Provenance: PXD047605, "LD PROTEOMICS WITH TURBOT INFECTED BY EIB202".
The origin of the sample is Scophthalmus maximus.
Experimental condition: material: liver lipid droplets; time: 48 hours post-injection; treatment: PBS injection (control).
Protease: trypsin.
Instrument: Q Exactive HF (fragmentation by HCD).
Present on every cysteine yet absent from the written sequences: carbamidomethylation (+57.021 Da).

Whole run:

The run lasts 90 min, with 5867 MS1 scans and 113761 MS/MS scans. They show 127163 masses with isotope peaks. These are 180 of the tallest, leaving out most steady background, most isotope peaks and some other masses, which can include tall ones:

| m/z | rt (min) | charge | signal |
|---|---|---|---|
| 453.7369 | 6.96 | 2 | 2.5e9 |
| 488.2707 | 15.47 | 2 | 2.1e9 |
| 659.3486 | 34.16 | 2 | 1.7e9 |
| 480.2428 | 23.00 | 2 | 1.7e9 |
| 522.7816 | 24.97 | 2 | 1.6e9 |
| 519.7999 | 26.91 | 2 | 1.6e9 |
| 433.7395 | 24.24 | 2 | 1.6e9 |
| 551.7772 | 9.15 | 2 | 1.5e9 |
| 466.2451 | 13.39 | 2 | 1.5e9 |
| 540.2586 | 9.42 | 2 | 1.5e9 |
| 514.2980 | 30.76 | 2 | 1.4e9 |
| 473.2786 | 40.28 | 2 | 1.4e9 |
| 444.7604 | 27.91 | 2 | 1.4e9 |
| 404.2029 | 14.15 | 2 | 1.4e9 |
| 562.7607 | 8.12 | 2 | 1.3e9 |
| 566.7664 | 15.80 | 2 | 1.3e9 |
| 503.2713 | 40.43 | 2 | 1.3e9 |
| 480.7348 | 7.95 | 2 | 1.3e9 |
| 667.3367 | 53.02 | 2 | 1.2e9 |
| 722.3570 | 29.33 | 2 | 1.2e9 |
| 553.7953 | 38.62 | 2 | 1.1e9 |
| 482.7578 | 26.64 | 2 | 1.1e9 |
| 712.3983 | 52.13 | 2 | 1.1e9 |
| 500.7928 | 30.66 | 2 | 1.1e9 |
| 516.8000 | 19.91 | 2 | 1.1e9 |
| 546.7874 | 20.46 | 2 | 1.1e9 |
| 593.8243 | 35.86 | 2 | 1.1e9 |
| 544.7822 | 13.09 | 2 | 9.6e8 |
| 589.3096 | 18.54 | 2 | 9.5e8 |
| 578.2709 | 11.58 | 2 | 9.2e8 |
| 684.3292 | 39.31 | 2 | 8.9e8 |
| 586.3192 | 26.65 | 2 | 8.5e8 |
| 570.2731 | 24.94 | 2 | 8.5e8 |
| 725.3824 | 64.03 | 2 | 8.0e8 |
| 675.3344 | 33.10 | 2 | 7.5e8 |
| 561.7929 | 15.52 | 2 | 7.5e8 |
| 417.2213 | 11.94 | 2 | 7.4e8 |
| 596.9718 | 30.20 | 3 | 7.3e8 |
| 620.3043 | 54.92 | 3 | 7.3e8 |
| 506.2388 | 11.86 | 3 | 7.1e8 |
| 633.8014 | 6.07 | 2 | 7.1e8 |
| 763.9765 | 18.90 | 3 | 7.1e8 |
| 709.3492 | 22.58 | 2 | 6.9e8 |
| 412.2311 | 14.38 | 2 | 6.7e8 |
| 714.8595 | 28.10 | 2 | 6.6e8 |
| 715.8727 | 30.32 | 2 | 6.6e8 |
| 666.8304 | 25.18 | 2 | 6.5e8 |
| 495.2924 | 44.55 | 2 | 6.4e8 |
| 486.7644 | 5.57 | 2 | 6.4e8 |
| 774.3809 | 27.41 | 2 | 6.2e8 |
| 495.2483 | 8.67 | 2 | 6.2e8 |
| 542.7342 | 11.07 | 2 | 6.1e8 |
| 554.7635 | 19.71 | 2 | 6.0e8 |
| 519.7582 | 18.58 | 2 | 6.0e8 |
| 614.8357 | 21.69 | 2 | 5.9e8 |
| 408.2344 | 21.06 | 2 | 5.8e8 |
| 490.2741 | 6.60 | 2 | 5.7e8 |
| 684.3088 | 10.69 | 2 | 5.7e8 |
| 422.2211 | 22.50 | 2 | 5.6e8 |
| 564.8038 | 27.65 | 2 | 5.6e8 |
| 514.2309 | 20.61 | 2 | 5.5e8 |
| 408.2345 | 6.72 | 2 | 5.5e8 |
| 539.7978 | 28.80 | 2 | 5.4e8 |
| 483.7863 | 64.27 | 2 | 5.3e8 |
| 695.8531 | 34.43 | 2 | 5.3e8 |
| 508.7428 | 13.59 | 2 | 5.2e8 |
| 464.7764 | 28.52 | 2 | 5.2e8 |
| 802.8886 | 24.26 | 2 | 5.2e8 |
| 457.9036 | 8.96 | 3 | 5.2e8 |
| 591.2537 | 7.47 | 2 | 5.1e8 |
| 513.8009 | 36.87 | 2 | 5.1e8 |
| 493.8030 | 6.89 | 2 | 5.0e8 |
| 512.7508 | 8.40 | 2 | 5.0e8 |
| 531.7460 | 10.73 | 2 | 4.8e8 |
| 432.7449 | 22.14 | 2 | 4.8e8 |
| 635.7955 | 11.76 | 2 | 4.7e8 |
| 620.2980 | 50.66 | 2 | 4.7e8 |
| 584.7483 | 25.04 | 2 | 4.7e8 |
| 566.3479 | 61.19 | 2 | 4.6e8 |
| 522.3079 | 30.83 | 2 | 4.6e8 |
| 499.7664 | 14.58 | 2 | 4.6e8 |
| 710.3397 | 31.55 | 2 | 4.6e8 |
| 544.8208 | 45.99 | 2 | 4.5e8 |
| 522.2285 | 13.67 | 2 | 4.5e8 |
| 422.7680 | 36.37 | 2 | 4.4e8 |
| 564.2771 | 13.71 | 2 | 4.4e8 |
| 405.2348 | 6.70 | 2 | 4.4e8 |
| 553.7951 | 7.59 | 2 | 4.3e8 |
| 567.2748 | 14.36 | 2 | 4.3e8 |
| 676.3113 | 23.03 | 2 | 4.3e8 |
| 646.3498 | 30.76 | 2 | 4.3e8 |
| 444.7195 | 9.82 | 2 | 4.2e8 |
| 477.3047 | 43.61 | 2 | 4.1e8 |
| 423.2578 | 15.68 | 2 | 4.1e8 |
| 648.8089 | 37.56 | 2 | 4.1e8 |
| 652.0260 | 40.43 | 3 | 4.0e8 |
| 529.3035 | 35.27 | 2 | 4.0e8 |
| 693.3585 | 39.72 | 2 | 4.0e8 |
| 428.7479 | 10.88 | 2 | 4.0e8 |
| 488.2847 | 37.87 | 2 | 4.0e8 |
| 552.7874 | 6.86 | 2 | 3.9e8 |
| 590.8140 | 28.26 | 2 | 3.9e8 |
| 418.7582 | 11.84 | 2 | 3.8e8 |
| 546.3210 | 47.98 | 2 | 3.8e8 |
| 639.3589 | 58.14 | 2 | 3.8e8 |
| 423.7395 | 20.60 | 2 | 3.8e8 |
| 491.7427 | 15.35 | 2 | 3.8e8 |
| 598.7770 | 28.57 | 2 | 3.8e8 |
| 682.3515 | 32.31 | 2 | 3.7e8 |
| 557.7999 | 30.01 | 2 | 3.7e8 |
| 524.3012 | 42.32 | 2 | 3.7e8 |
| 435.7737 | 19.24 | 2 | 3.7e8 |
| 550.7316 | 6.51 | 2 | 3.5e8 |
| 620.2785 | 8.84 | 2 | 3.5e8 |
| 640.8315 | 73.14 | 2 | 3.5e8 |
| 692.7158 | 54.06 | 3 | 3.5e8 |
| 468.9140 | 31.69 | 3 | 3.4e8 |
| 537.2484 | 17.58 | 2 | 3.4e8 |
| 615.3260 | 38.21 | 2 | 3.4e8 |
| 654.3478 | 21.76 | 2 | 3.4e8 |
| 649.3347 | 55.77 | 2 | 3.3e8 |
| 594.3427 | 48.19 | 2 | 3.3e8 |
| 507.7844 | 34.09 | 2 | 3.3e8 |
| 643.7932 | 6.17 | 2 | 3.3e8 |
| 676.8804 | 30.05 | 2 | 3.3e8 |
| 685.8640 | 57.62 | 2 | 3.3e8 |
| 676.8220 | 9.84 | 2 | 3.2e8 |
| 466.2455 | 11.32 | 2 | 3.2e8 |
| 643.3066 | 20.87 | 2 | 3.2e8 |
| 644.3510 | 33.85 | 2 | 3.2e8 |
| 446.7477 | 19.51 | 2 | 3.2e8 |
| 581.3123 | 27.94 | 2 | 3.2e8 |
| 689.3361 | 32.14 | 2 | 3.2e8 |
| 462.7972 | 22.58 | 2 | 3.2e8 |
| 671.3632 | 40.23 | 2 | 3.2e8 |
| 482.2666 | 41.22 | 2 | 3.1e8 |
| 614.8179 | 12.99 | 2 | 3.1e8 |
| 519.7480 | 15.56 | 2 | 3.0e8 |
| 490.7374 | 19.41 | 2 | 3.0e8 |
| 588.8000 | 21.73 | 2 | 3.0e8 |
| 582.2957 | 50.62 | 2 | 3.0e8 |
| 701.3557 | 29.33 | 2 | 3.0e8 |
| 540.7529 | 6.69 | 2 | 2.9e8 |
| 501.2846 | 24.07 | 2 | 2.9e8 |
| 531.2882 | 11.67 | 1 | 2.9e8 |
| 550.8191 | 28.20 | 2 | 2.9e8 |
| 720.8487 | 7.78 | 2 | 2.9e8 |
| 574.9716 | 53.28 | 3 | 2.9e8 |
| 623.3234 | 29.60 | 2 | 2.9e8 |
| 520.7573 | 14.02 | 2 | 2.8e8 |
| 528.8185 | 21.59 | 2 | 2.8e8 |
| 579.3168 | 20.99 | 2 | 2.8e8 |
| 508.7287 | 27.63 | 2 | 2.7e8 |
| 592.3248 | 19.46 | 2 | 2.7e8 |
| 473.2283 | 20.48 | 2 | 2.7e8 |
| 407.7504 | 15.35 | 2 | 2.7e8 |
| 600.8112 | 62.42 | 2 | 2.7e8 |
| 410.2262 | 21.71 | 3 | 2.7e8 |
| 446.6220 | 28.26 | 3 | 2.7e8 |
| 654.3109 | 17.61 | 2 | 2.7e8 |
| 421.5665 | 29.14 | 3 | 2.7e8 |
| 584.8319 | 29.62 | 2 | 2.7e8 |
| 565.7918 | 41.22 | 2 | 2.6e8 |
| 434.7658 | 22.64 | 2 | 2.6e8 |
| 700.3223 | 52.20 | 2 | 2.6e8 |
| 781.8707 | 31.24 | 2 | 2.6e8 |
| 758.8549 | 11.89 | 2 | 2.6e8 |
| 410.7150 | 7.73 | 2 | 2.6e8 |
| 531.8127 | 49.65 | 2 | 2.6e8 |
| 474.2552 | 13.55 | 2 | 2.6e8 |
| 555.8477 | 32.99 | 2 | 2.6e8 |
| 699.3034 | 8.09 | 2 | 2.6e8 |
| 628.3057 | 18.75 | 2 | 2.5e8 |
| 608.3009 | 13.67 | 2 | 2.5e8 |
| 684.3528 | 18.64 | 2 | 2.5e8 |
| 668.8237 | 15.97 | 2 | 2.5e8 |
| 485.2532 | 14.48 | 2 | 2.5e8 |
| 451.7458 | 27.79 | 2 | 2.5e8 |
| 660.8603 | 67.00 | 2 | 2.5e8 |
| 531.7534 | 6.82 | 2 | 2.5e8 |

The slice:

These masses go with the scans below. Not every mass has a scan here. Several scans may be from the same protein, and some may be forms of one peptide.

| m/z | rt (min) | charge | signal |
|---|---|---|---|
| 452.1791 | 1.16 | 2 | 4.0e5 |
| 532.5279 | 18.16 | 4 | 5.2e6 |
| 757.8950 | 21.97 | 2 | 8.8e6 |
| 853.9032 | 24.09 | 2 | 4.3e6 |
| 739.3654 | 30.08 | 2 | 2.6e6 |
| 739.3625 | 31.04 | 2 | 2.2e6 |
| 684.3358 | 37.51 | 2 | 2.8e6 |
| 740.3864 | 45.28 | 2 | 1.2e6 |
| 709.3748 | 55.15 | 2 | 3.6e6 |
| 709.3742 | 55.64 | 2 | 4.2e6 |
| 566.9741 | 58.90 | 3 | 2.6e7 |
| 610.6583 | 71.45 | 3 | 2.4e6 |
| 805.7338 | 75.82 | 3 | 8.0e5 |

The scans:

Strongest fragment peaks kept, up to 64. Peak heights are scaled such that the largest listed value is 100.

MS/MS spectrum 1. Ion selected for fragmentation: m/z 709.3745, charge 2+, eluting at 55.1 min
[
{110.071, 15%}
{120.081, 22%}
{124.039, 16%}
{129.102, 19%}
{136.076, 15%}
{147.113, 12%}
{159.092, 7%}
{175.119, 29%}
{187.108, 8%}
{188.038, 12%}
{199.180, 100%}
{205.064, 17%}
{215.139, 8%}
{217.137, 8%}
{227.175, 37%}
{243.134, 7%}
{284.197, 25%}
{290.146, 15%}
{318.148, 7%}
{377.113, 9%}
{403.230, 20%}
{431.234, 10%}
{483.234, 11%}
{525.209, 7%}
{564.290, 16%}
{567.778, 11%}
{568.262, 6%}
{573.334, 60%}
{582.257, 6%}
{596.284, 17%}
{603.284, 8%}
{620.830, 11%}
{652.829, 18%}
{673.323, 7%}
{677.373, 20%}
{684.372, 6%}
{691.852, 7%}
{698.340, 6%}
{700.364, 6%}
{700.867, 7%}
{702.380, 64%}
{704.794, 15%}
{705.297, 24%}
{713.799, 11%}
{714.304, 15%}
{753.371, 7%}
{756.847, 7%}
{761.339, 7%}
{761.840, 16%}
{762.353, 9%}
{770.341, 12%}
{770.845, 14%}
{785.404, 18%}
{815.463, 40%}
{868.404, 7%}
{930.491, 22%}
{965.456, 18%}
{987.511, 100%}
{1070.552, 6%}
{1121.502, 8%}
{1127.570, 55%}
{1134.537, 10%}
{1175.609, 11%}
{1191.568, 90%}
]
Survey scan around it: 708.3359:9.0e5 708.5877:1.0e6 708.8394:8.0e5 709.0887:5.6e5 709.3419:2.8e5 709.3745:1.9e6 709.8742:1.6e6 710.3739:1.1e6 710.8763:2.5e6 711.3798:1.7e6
Suggested sequence: LLGM(ox)GDIEGLIDR (secure, 99%)
Protein: a variant or close relative of signal-recognition-particle GTPase (F2P81_002909, A0A6A4TLK5)
Peak labels:
199.180	a(2)
987.511	y(9)
1191.568	y(11)
702.380	y(6)
573.334	y(5)
1127.570	y(11)-CH4SO
815.463	y(7)
227.175	b(2)
175.119	y(1)
284.197	b(3)
930.491	y(8)
403.230	y(3)
677.373	p-CH4SO^2
652.829	y(12)^2
596.284	y(11)^2
205.064	internal-GM(ox)
564.290	y(11)-CH4SO^2
290.146	y(2)
620.830	y(12)-CH4SO^2
567.778	y(10)^2
431.234	b(4)
1134.537	y(10)
377.113	internal-GM(ox)GD
603.284	b(6)
215.139	internal-IE-CO
318.148	internal-LGM(ox)
243.134	internal-IE
700.867	p-H2O^2 iso1
700.364	p-H2O^2
684.372	y(6)-H2O
1070.552	y(10)-CH4SO

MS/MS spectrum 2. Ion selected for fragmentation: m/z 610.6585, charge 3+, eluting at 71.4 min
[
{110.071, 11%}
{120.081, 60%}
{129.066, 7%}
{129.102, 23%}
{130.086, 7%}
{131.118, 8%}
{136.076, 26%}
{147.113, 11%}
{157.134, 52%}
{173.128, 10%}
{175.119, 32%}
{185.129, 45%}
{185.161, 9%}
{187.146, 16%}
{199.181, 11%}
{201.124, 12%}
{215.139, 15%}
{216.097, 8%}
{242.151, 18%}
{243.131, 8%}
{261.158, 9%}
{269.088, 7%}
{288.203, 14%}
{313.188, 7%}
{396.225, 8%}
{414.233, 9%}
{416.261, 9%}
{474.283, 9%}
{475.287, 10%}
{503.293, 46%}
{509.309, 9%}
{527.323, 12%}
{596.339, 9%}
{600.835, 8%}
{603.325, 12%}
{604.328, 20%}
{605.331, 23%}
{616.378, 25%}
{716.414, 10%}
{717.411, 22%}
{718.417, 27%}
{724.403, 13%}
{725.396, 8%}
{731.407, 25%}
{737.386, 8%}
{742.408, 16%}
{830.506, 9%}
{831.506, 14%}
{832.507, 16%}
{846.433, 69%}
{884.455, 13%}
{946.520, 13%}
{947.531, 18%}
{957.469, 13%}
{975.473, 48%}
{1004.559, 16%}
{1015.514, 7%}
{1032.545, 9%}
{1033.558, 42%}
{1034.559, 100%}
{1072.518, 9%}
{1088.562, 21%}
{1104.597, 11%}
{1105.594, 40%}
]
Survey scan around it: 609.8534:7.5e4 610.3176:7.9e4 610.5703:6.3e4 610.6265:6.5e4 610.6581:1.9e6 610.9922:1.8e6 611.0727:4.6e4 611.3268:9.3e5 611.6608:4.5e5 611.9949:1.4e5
Suggested sequence: LQATLSQLEDDLSQLR (secure, 99%)
Protein: IF rod domain-containing protein (F2P81_015941, A0A6A4S852)
Peak labels:
846.433	y(7)
975.473	y(8)
503.293	y(4)
175.119	y(1)
731.407	y(6)
616.378	y(5)
1088.562	y(9)
242.151	b(2)
742.408	b(7)
288.203	y(2)
957.469	y(8)-H2O
724.403	b(7)-H2O
527.323	b(5)
596.339	b(6)-H2O
416.261	y(3)
414.233	b(4)
509.309	b(5)-H2O
396.225	b(4)-H2O
313.188	b(3)

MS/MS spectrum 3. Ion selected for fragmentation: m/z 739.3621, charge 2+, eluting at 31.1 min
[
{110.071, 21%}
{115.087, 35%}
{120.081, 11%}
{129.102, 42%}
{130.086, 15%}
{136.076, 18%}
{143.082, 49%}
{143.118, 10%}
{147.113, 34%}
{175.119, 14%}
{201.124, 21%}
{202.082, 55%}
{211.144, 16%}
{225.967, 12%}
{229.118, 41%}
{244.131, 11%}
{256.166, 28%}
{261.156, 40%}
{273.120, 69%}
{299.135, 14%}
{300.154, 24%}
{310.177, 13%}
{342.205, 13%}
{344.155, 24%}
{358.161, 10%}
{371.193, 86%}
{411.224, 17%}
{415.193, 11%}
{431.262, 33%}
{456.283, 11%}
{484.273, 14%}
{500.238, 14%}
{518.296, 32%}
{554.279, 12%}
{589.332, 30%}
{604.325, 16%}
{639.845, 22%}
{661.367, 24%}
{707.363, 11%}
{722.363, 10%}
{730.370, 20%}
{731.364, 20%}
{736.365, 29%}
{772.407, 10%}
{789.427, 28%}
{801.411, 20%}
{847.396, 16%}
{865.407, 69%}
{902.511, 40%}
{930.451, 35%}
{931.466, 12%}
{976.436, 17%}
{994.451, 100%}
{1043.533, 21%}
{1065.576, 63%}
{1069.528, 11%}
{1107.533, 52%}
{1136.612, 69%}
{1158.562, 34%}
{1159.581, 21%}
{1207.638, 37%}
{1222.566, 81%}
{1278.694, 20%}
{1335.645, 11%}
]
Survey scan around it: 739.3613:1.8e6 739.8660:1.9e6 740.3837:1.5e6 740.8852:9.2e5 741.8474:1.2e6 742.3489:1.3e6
Suggested sequence: AAIDLEEM(ox)ASGLNK (secure, 99%)
Protein: signal-recognition-particle GTPase (F2P81_002909, A0A6A4TLK5)
Peak labels:
994.451	y(9)
371.193	b(4)
1222.566	y(11)
865.407	y(8)
1107.533	y(10)
143.082	b(2)
129.102	y(1)-H2O
229.118	internal-ID
261.156	y(2)
115.087	a(2)
930.451	y(9)-CH4SO
1158.562	y(11)-CH4SO
147.113	y(1)
431.262	y(4)
518.296	y(5)
589.332	y(6)
736.365	y(7)
256.166	b(3)
300.154	internal-AID
1043.533	y(10)-CH4SO
201.124	internal-ID-CO
801.411	y(8)-CH4SO
976.436	y(9)-H2O
847.396	y(8)-H2O
130.086	y(1)-NH3
484.273	b(5)
342.205	internal-IDL
554.279	y(10)^2
244.131	y(2)-NH3
707.363	p-CH4SO^2
1335.645	y(12)
456.283	a(5)
358.161	internal-DLE

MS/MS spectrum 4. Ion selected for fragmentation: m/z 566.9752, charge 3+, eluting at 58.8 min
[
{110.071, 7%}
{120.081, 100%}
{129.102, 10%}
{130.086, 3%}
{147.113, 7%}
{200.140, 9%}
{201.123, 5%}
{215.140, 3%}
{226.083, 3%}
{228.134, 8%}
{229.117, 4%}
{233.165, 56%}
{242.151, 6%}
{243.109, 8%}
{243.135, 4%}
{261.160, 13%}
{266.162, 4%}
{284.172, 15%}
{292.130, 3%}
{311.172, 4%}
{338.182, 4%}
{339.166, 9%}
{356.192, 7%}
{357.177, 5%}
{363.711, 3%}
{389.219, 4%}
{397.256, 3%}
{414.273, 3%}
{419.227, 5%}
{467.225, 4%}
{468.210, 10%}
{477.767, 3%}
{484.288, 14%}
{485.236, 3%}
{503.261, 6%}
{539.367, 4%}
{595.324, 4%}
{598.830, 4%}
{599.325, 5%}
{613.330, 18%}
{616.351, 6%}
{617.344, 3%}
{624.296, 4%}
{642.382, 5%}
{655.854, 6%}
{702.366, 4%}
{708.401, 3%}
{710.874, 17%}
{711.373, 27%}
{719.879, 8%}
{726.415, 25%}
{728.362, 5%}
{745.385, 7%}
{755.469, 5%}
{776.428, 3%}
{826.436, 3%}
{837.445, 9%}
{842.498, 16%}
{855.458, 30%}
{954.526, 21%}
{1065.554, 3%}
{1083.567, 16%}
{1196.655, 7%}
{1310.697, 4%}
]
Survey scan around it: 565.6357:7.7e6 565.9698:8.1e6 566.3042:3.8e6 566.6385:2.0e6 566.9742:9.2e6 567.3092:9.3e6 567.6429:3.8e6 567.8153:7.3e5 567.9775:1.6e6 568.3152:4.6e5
Suggested sequence: FLQNLEVELESLHK (secure, 99%)
Protein: IF rod domain-containing protein (F2P81_015941, A0A6A4S852)
Peak labels:
120.081	immonium F
233.165	a(2)
855.458	y(7)
711.373	y(12)-NH3^2
726.415	y(6)
954.526	y(8)
613.330	y(5)
710.874	y(12)-H2O^2
1083.567	y(9)
284.172	y(2)
484.288	y(4)
261.160	b(2)
129.102	y(1)-H2O
339.166	internal-NLE-H2O
200.140	internal-NL-CO
837.445	y(7)-H2O
243.109	internal-QN
228.134	internal-NL
719.879	y(12)^2
356.192	internal-LQN
147.113	y(1)
745.385	b(6)
1196.655	y(10)
110.071	immonium H
655.854	y(11)^2
616.351	b(5)
242.151	internal-LQ
503.261	b(4)
357.177	internal-NLE
419.227	y(7)-H2O^2
599.325	b(5)-NH3
728.362	b(6)-NH3
201.123	internal-SL
229.117	internal-EV
243.135	internal-LE
1310.697	y(11)
266.162	y(2)-H2O
598.830	y(10)^2
595.324	y(5)-H2O
467.225	internal-ESLH
338.182	internal-SLH
389.219	b(3)
397.256	y(3)
130.086	y(1)-NH3
363.711	y(6)^2
1065.554	y(9)-H2O
477.767	y(8)^2
215.140	internal-LE-CO
485.236	internal-QNLE
776.428	y(13)^2
708.401	y(6)-H2O

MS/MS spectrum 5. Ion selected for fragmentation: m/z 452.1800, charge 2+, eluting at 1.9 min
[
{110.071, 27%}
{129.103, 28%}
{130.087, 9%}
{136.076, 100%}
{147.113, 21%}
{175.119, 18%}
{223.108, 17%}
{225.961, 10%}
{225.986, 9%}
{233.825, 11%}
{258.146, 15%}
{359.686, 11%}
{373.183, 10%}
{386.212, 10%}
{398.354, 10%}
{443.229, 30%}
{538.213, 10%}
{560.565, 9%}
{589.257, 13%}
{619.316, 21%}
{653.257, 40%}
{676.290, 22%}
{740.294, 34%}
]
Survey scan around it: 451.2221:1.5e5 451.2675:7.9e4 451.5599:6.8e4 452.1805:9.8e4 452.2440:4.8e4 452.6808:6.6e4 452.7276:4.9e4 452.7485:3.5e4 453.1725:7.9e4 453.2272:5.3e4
Suggested sequence: YSSEM(ox)DR (probable, 95%)
Protein: IF rod domain-containing protein (F2P81_015941, A0A6A4S852)
Peak labels:
136.076	immonium Y
653.257	y(5)
740.294	y(6)
676.290	y(6)-CH4SO
175.119	y(1)
223.108	a(2)
589.257	y(5)-CH4SO
373.183	y(3)-CH4SO

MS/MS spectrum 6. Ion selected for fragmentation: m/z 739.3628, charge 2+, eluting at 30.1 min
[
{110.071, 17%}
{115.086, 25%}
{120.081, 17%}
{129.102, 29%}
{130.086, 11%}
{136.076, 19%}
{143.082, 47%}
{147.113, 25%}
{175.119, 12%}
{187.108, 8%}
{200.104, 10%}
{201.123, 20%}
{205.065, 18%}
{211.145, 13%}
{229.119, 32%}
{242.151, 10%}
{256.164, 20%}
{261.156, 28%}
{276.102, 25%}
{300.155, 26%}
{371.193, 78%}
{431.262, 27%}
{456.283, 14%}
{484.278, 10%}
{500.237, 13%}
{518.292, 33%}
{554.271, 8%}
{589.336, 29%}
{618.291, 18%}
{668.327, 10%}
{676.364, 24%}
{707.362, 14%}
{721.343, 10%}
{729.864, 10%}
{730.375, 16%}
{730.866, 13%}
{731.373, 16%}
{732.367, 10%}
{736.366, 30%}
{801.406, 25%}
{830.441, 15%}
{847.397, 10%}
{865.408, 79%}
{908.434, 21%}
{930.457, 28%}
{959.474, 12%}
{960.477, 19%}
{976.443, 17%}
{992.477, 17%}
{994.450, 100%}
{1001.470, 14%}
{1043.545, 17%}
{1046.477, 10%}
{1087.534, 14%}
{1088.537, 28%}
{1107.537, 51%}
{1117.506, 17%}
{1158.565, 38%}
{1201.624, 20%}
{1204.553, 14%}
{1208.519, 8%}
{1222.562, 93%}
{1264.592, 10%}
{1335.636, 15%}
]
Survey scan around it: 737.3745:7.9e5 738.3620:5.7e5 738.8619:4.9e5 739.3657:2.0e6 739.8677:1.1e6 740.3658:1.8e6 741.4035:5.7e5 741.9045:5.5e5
The same precursor as scan 3. Shared peaks include that scan's y(6), y(7), y(8), y(9), y(10), y(10)^2, y(11) and y(12).
Suggested sequence: AAIDLEEM(ox)ASGLNK (secure, 99%)
Protein: signal-recognition-particle GTPase (F2P81_002909, A0A6A4TLK5)
Peak labels:
994.450	y(9)
1222.562	y(11)
865.408	y(8)
371.193	b(4)
1107.537	y(10)
143.082	b(2)
1158.565	y(11)-CH4SO
518.292	y(5)
229.119	internal-ID
736.366	y(7)
129.102	y(1)-H2O
589.336	y(6)
930.457	y(9)-CH4SO
261.156	y(2)
431.262	y(4)
300.155	internal-AID
801.406	y(8)-CH4SO
115.086	a(2)
147.113	y(1)
256.164	b(3)
201.123	internal-ID-CO
976.443	y(9)-H2O
1335.636	y(12)
1204.553	y(11)-H2O
707.362	p-CH4SO^2
456.283	a(5)
130.086	y(1)-NH3
847.397	y(8)-H2O
484.278	b(5)
668.327	y(12)^2
554.271	y(10)^2

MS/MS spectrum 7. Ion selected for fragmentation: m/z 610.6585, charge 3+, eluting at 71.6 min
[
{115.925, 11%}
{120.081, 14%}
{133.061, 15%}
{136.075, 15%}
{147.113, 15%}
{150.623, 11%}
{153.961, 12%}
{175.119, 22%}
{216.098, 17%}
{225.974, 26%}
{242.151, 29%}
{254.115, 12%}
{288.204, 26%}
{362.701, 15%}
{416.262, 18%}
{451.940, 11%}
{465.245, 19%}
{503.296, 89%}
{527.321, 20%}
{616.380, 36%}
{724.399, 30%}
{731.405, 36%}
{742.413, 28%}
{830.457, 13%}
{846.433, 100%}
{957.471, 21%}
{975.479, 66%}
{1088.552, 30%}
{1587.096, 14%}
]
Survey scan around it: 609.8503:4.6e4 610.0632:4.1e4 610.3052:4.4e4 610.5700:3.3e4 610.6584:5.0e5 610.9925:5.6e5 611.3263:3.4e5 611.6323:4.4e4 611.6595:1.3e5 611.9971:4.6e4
The same precursor as scan 2 and at about the same time. Recurring here: that scan's y(2), y(3), y(4), y(5), y(6), y(7), y(8) and y(9).
Suggested sequence: LQATLSQLEDDLSQLR (secure, 99%)
Protein: IF rod domain-containing protein (F2P81_015941, A0A6A4S852)
Peak labels:
846.433	y(7)
503.296	y(4)
975.479	y(8)
616.380	y(5)
731.405	y(6)
724.399	b(7)-H2O
1088.552	y(9)
242.151	b(2)
742.413	b(7)
288.204	y(2)
175.119	y(1)
957.471	y(8)-H2O
527.321	b(5)
416.262	y(3)
216.098	internal-SQ

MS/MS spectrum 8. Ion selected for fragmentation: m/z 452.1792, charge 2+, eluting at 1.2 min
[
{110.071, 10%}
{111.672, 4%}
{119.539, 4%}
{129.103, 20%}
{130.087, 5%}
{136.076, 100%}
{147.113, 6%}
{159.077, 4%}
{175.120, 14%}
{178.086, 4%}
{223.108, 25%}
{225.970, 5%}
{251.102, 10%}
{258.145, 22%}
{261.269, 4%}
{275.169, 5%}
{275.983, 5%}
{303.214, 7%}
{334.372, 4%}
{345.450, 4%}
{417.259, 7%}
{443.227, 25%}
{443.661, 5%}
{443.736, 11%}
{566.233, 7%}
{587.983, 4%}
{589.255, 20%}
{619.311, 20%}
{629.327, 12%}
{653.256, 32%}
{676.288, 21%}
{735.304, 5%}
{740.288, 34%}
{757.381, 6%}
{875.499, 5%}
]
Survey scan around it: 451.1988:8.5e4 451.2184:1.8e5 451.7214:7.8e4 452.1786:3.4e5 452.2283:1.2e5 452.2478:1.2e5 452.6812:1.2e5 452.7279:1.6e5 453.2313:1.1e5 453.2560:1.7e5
The same precursor as scan 5. Shared peaks include scan 5's y(1), y(5) and y(6).
Suggested sequence: YSSEM(ox)DR (secure, 99%)
Protein: IF rod domain-containing protein (F2P81_015941, A0A6A4S852)
Peak labels:
136.076	immonium Y
740.288	y(6)
653.256	y(5)
223.108	a(2)
676.288	y(6)-CH4SO
589.255	y(5)-CH4SO
175.120	y(1)
251.102	b(2)
566.233	y(4)
443.661	p-NH3^2

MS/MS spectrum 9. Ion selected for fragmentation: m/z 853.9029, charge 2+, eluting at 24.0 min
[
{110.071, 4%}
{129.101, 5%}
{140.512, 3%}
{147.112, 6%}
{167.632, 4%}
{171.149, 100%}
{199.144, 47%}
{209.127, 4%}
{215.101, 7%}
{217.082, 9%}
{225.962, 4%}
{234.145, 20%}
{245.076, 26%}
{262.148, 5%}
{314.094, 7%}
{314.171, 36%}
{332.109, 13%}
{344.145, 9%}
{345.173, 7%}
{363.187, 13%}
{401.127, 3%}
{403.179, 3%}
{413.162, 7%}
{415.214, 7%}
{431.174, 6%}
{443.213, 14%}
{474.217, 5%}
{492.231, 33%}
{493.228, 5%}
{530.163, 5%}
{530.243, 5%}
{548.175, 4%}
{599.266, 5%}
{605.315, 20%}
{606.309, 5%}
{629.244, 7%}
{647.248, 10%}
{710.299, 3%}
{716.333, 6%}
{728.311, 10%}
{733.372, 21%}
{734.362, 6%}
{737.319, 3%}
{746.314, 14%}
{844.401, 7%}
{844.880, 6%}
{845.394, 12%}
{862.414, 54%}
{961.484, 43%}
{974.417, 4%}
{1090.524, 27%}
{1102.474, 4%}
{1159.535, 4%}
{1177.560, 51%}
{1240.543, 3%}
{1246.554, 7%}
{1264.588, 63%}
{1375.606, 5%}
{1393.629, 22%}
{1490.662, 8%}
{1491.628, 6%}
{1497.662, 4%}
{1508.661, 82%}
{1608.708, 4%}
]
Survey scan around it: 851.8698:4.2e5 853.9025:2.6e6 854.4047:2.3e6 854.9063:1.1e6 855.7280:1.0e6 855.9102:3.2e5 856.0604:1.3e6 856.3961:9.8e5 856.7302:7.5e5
Suggested sequence: VVDESSEVEQIEESK (secure, 99%)
Protein: IF rod domain-containing protein (F2P81_015941, A0A6A4S852)
Peak labels:
171.149	a(2)
1508.661	y(13)
1264.588	y(11)
862.414	y(7)
1177.560	y(10)
199.144	b(2)
961.484	y(8)
314.171	b(3)
492.231	y(4)
1090.524	y(9)
245.076	internal-DE
1393.629	y(12)
733.372	y(6)
605.315	y(5)
234.145	y(2)
443.213	b(4)
746.314	b(7)
332.109	internal-DES
363.187	y(3)
845.394	b(8)
728.311	b(7)-H2O
217.082	internal-ES
344.145	internal-VDE
1490.662	y(13)-H2O
844.401	y(7)-H2O
215.101	internal-VD
345.173	y(3)-H2O
431.174	internal-VDES
147.112	y(1)
1491.628	y(13)-NH3
129.101	y(1)-H2O
530.243	b(5)
474.217	y(4)-H2O
599.266	b(6)-H2O
1159.535	y(10)-H2O
403.179	internal-SSEV

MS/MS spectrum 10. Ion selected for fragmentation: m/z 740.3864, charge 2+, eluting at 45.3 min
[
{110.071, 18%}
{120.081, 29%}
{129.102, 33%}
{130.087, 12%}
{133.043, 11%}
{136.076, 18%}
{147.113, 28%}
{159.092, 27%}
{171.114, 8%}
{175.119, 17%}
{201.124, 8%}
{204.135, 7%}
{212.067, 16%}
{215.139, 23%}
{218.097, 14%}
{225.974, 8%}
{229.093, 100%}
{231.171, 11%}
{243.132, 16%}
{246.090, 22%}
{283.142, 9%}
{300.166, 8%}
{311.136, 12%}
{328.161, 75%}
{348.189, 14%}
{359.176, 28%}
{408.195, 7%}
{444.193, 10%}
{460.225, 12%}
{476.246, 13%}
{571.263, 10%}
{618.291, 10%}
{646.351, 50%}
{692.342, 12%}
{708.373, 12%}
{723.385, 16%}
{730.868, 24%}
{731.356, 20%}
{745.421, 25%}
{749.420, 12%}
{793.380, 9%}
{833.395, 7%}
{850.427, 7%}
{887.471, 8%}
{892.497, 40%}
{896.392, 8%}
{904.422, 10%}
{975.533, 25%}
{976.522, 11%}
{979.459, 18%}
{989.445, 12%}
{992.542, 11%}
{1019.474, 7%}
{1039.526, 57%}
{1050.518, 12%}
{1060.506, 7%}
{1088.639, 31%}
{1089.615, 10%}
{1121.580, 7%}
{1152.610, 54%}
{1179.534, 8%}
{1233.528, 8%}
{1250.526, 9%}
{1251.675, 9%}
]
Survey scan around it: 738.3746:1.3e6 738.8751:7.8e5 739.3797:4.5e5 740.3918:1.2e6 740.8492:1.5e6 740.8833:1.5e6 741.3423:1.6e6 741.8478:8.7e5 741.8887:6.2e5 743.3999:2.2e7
Suggested sequence: NNVIM(ox)FVGLQGSGK (secure, 99%)
Protein: signal-recognition-particle GTPase (F2P81_002909, A0A6A4TLK5)
Peak labels:
229.093	b(2)
328.161	b(3)
1039.526	y(10)
1152.610	y(11)
646.351	y(7)
892.497	y(9)
129.102	y(1)-H2O
120.081	immonium F
147.113	y(1)
745.421	y(8)
975.533	y(10)-CH4SO
212.067	b(2)-NH3
348.189	y(4)
476.246	y(5)
130.087	y(1)-NH3
311.136	b(3)-NH3
1251.675	y(12)
300.166	a(3)
171.114	internal-GL
408.195	internal-IM(ox)F
204.135	y(2)

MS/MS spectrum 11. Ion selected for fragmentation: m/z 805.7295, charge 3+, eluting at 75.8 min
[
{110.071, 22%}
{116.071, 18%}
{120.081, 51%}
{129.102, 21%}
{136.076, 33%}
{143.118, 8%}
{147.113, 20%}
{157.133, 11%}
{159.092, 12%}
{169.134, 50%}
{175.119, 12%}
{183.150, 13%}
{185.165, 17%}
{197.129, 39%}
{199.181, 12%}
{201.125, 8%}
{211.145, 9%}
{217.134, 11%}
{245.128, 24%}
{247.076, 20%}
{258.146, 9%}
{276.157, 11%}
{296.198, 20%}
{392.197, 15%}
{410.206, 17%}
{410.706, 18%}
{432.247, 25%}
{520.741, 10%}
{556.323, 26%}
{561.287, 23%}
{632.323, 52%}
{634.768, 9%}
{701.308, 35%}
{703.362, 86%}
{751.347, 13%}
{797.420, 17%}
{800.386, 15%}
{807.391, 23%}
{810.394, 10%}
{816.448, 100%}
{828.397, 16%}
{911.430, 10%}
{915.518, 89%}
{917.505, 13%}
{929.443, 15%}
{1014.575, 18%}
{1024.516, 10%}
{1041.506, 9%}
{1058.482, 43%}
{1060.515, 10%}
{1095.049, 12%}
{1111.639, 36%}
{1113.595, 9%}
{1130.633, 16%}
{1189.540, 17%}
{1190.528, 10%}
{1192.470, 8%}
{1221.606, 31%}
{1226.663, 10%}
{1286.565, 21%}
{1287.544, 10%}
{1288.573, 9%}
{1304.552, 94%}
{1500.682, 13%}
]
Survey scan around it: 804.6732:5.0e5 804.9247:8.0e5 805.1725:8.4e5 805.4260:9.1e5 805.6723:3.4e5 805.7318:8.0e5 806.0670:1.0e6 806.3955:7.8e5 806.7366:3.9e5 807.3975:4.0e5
Suggested sequence: IPFYGSYTEMDPVVIAAEGVEK (secure, 98%)
Protein: signal-recognition-particle GTPase (F2P81_002909, A0A6A4TLK5)
Peak labels:
816.448	y(8)
1304.552	b(11)
915.518	y(9)
703.362	y(7)
632.323	y(6)
120.081	immonium F
169.134	internal-PV-CO
1058.482	b(9)
197.129	internal-PV
1111.639	y(11)
136.076	immonium Y
556.323	y(11)^2
432.247	y(4)
245.128	internal-PF
561.287	y(5)
129.102	y(1)-H2O
147.113	y(1)
296.198	internal-PVV
247.076	internal-MD
1014.575	y(10)
1189.540	b(10)
828.397	b(7)
929.443	b(8)
1500.682	b(13)
183.150	a(2)
276.157	y(2)
217.134	internal-PF-CO
911.430	b(8)-H2O
1226.663	y(12)
810.394	b(7)-H2O
258.146	y(2)-H2O
211.145	b(2)

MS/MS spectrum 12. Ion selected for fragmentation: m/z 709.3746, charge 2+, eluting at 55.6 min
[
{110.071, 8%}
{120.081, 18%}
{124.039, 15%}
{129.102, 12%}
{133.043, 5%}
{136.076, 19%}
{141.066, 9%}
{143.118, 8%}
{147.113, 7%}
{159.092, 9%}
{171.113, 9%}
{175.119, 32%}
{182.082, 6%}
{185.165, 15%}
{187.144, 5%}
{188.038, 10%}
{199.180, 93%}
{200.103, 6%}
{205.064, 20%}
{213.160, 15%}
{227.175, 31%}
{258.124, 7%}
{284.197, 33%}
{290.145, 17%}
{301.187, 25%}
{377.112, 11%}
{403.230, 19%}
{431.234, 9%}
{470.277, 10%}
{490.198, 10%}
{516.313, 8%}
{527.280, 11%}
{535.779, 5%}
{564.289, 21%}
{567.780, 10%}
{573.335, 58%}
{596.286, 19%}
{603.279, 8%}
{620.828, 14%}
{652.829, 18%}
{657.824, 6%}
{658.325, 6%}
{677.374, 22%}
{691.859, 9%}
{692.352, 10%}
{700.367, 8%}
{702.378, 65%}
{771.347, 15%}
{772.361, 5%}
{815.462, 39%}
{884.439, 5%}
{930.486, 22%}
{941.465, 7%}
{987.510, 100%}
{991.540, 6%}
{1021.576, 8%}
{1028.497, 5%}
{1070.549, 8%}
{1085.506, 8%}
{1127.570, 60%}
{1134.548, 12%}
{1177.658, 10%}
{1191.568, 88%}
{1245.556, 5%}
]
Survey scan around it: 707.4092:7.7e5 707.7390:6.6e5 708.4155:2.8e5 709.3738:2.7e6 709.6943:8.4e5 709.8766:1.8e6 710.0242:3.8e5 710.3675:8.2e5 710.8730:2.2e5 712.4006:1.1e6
The same precursor as scan 1 and at about the same time. Recurring here: that scan's y(7), y(8), y(9), y(10), y(10)^2, y(11), y(11)^2 and y(12)^2.
Suggested sequence: LLGM(ox)GDIEGLIDR (secure, 99%)
Protein: a variant or close relative of signal-recognition-particle GTPase (F2P81_002909, A0A6A4TLK5)
Peak labels:
987.510	y(9)
199.180	a(2)
1191.568	y(11)
702.378	y(6)
1127.570	y(11)-CH4SO
573.335	y(5)
815.462	y(7)
284.197	b(3)
175.119	y(1)
227.175	b(2)
930.486	y(8)
677.374	p-CH4SO^2
564.289	y(11)-CH4SO^2
205.064	internal-GM(ox)
403.230	y(3)
596.286	y(11)^2
652.829	y(12)^2
290.145	y(2)
620.828	y(12)-CH4SO^2
1134.548	y(10)
377.112	internal-GM(ox)GD
567.780	y(10)^2
431.234	b(4)
171.113	internal-LG
603.279	b(6)
516.313	y(4)
1070.549	y(10)-CH4SO
700.367	p-H2O^2
143.118	internal-LG-CO
535.779	y(10)-CH4SO^2
Further peaks fit a co-eluting peptide: LVAWIVAQCGSGIDEPEPGK, 3+, precursor 709.36. Ions: y(1) 147.113, b(2) 213.160, y(3) 301.187, b(4) 470.277, y(5) 527.280, y(7) 771.347, y(8) 884.439, y(11) 1085.506

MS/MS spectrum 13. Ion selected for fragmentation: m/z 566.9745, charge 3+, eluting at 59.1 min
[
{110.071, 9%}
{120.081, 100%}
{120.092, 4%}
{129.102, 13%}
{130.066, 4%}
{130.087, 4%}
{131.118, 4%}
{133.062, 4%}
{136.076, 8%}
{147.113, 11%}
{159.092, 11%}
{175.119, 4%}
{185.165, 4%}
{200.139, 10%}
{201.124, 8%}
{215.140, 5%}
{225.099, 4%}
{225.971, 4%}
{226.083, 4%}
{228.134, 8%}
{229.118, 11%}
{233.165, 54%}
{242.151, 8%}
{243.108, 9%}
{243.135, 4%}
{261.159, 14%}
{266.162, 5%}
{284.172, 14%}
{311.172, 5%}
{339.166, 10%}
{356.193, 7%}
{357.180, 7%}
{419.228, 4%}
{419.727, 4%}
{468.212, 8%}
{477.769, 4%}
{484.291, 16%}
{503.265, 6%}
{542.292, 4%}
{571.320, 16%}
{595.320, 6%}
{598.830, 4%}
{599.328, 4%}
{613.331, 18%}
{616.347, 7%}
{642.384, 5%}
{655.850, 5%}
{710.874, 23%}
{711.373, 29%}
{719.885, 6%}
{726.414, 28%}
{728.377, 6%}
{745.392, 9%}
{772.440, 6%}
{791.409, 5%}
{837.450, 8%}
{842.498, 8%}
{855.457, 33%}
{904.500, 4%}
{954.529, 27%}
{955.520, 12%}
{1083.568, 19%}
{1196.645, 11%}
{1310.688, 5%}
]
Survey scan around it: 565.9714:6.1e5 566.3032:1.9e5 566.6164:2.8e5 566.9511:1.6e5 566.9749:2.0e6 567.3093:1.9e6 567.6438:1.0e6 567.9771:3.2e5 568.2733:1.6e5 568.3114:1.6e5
The same precursor as scan 4 and at about the same time. Recurring here: that scan's y(8), y(8)^2, y(9), y(10), y(10)^2, y(11), y(11)^2 and y(12)^2.
Suggested sequence: FLQNLEVELESLHK (secure, 99%)
Protein: IF rod domain-containing protein (F2P81_015941, A0A6A4S852)
Peak labels:
120.081	immonium F
233.165	a(2)
855.457	y(7)
711.373	y(12)-NH3^2
726.414	y(6)
954.529	y(8)
710.874	y(12)-H2O^2
1083.568	y(9)
613.331	y(5)
484.291	y(4)
284.172	y(2)
261.159	b(2)
129.102	y(1)-H2O
229.118	internal-EV
147.113	y(1)
1196.645	y(10)
339.166	internal-NLE-H2O
200.139	internal-NL-CO
243.108	internal-QN
745.392	b(6)
110.071	immonium H
201.124	internal-SL
837.450	y(7)-H2O
228.134	internal-NL
242.151	internal-LQ
616.347	b(5)
357.180	internal-NLE
356.193	internal-LQN
595.320	y(5)-H2O
719.885	y(12)^2
503.265	b(4)
266.162	y(2)-H2O
215.140	internal-LE-CO
655.850	y(11)^2
1310.688	y(11)
477.769	y(8)^2
130.087	y(1)-NH3
599.328	b(5)-NH3
419.727	y(7)-H2O^2 iso1
243.135	internal-LE
542.292	y(9)^2
419.228	y(7)-H2O^2
598.830	y(10)^2

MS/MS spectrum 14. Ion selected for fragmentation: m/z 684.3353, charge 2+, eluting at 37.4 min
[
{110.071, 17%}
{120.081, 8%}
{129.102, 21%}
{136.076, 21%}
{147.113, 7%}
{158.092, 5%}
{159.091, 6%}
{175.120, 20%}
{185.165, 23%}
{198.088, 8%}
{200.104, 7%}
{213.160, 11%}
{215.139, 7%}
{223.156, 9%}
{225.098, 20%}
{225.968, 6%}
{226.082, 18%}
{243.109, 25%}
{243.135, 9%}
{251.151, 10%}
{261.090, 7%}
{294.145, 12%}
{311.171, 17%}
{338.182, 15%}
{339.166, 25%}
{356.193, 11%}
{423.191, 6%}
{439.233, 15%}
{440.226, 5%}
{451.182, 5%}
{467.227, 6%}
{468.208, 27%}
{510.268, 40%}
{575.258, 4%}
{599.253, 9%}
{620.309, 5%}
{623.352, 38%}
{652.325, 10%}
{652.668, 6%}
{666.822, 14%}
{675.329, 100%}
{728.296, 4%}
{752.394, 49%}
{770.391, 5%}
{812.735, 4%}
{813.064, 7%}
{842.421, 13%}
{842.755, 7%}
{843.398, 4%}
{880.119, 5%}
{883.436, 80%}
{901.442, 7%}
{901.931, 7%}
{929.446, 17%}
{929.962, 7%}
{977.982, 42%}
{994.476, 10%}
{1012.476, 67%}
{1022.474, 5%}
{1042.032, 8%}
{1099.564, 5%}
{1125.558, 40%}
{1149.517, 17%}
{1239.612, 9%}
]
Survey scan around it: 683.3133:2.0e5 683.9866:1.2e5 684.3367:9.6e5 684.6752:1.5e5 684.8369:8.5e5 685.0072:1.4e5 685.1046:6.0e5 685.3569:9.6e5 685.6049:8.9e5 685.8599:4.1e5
Suggested sequence: QNLEMEIATYR (secure, 99%)
Protein: IF rod domain-containing protein (F2P81_015941, A0A6A4S852)
Peak labels:
675.329	p-H2O^2
883.436	y(7)
1012.476	y(8)
752.394	y(6)
1125.558	y(9)
510.268	y(4)
623.352	y(5)
468.208	b(4)-NH3
243.109	b(2)
339.166	b(3)-NH3
136.076	immonium Y
225.098	b(2)-H2O
175.120	y(1)
226.082	b(2)-NH3
929.446	b(8)
439.233	y(3)
338.182	y(2)
356.193	b(3)
994.476	y(8)-H2O
599.253	b(5)-NH3
1239.612	y(10)
243.135	internal-LE
901.442	a(8)
261.090	internal-EM
215.139	internal-LE-CO
467.227	b(4)-H2O
620.309	y(10)^2
158.092	y(1)-NH3
728.296	b(6)-NH3

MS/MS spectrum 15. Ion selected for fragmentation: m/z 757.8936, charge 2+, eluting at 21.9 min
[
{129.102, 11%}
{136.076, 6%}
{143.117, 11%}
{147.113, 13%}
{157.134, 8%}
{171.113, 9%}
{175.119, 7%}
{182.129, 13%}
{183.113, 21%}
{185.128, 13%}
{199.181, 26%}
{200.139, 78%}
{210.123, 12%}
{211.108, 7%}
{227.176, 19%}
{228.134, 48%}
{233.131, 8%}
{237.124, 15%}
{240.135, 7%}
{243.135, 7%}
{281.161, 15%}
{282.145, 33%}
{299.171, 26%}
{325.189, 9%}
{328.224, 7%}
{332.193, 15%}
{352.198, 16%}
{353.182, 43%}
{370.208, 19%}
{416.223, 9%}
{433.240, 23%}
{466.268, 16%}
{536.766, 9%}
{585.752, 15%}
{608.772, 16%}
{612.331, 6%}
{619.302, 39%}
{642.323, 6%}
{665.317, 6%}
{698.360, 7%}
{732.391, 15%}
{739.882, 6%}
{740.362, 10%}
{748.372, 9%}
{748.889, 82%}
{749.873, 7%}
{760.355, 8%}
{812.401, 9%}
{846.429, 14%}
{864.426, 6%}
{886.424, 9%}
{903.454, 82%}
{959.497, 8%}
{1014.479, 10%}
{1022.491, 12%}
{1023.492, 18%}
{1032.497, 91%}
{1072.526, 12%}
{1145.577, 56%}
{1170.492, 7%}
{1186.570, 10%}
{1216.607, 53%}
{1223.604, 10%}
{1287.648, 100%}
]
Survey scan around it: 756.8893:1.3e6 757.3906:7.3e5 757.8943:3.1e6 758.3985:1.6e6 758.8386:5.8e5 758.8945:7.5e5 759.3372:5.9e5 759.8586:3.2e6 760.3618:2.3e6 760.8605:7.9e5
Suggested sequence: QVAALEGNLGETGQK (secure, 99%)
Protein: IF rod domain-containing protein (F2P81_015941, A0A6A4S852)
Peak labels:
1287.648	y(13)
1032.497	y(10)
748.889	p-H2O^2
903.454	y(9)
200.139	a(2)
1145.577	y(11)
1216.607	y(12)
228.134	b(2)
353.182	b(4)-NH3
619.302	y(6)
282.145	b(3)-NH3
299.171	b(3)
433.240	y(4)
370.208	b(4)
352.198	b(4)-H2O
466.268	b(5)-NH3
732.391	y(7)
332.193	y(3)
281.161	b(3)-H2O
846.429	y(8)
147.113	y(1)
185.128	internal-AL
210.123	b(2)-H2O
129.102	y(1)-H2O
143.117	internal-VA-CO
1014.479	y(10)-H2O
1223.604	b(13)-NH3
886.424	y(9)-NH3
171.113	internal-VA
157.134	internal-AL-CO
211.108	b(2)-NH3
243.135	internal-LE
612.331	b(6)

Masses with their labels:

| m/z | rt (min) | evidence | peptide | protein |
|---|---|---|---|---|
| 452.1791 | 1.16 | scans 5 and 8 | YSSEM(ox)DR | IF rod domain-containing protein (A0A6A4S852) |
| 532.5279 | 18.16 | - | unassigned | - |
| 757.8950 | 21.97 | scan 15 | QVAALEGNLGETGQK | IF rod domain-containing protein (A0A6A4S852) |
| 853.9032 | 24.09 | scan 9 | VVDESSEVEQIEESK | IF rod domain-containing protein (A0A6A4S852) |
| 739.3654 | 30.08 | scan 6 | AAIDLEEM(ox)ASGLNK | signal-recognition-particle GTPase (A0A6A4TLK5) |
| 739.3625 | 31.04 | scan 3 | AAIDLEEM(ox)ASGLNK | signal-recognition-particle GTPase (A0A6A4TLK5) |
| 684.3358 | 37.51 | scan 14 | QNLEMEIATYR | IF rod domain-containing protein (A0A6A4S852) |
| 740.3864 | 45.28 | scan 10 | NNVIM(ox)FVGLQGSGK | signal-recognition-particle GTPase (A0A6A4TLK5) |
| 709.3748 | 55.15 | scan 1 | LLGM(ox)GDIEGLIDR | a variant or close relative of signal-recognition-particle GTPase (A0A6A4TLK5) |
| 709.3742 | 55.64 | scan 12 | LLGM(ox)GDIEGLIDR | a variant or close relative of signal-recognition-particle GTPase (A0A6A4TLK5) |
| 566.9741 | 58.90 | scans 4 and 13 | FLQNLEVELESLHK | IF rod domain-containing protein (A0A6A4S852) |
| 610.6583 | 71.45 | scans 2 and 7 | LQATLSQLEDDLSQLR | IF rod domain-containing protein (A0A6A4S852) |
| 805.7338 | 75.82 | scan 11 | IPFYGSYTEMDPVVIAAEGVEK | signal-recognition-particle GTPase (A0A6A4TLK5) |

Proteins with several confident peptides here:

- Scans 1, 3, 6, 10, 11 and 12: 4 peptides of signal-recognition-particle GTPase (F2P81_002909, A0A6A4TLK5) or of its close relatives.
- Scans 2, 4, 5, 7, 8, 9, 13, 14 and 15: 6 peptides of IF rod domain-containing protein (F2P81_015941, A0A6A4S852). These scans cover residues 517-568, 586-596 and 636-650 of its 651 residues.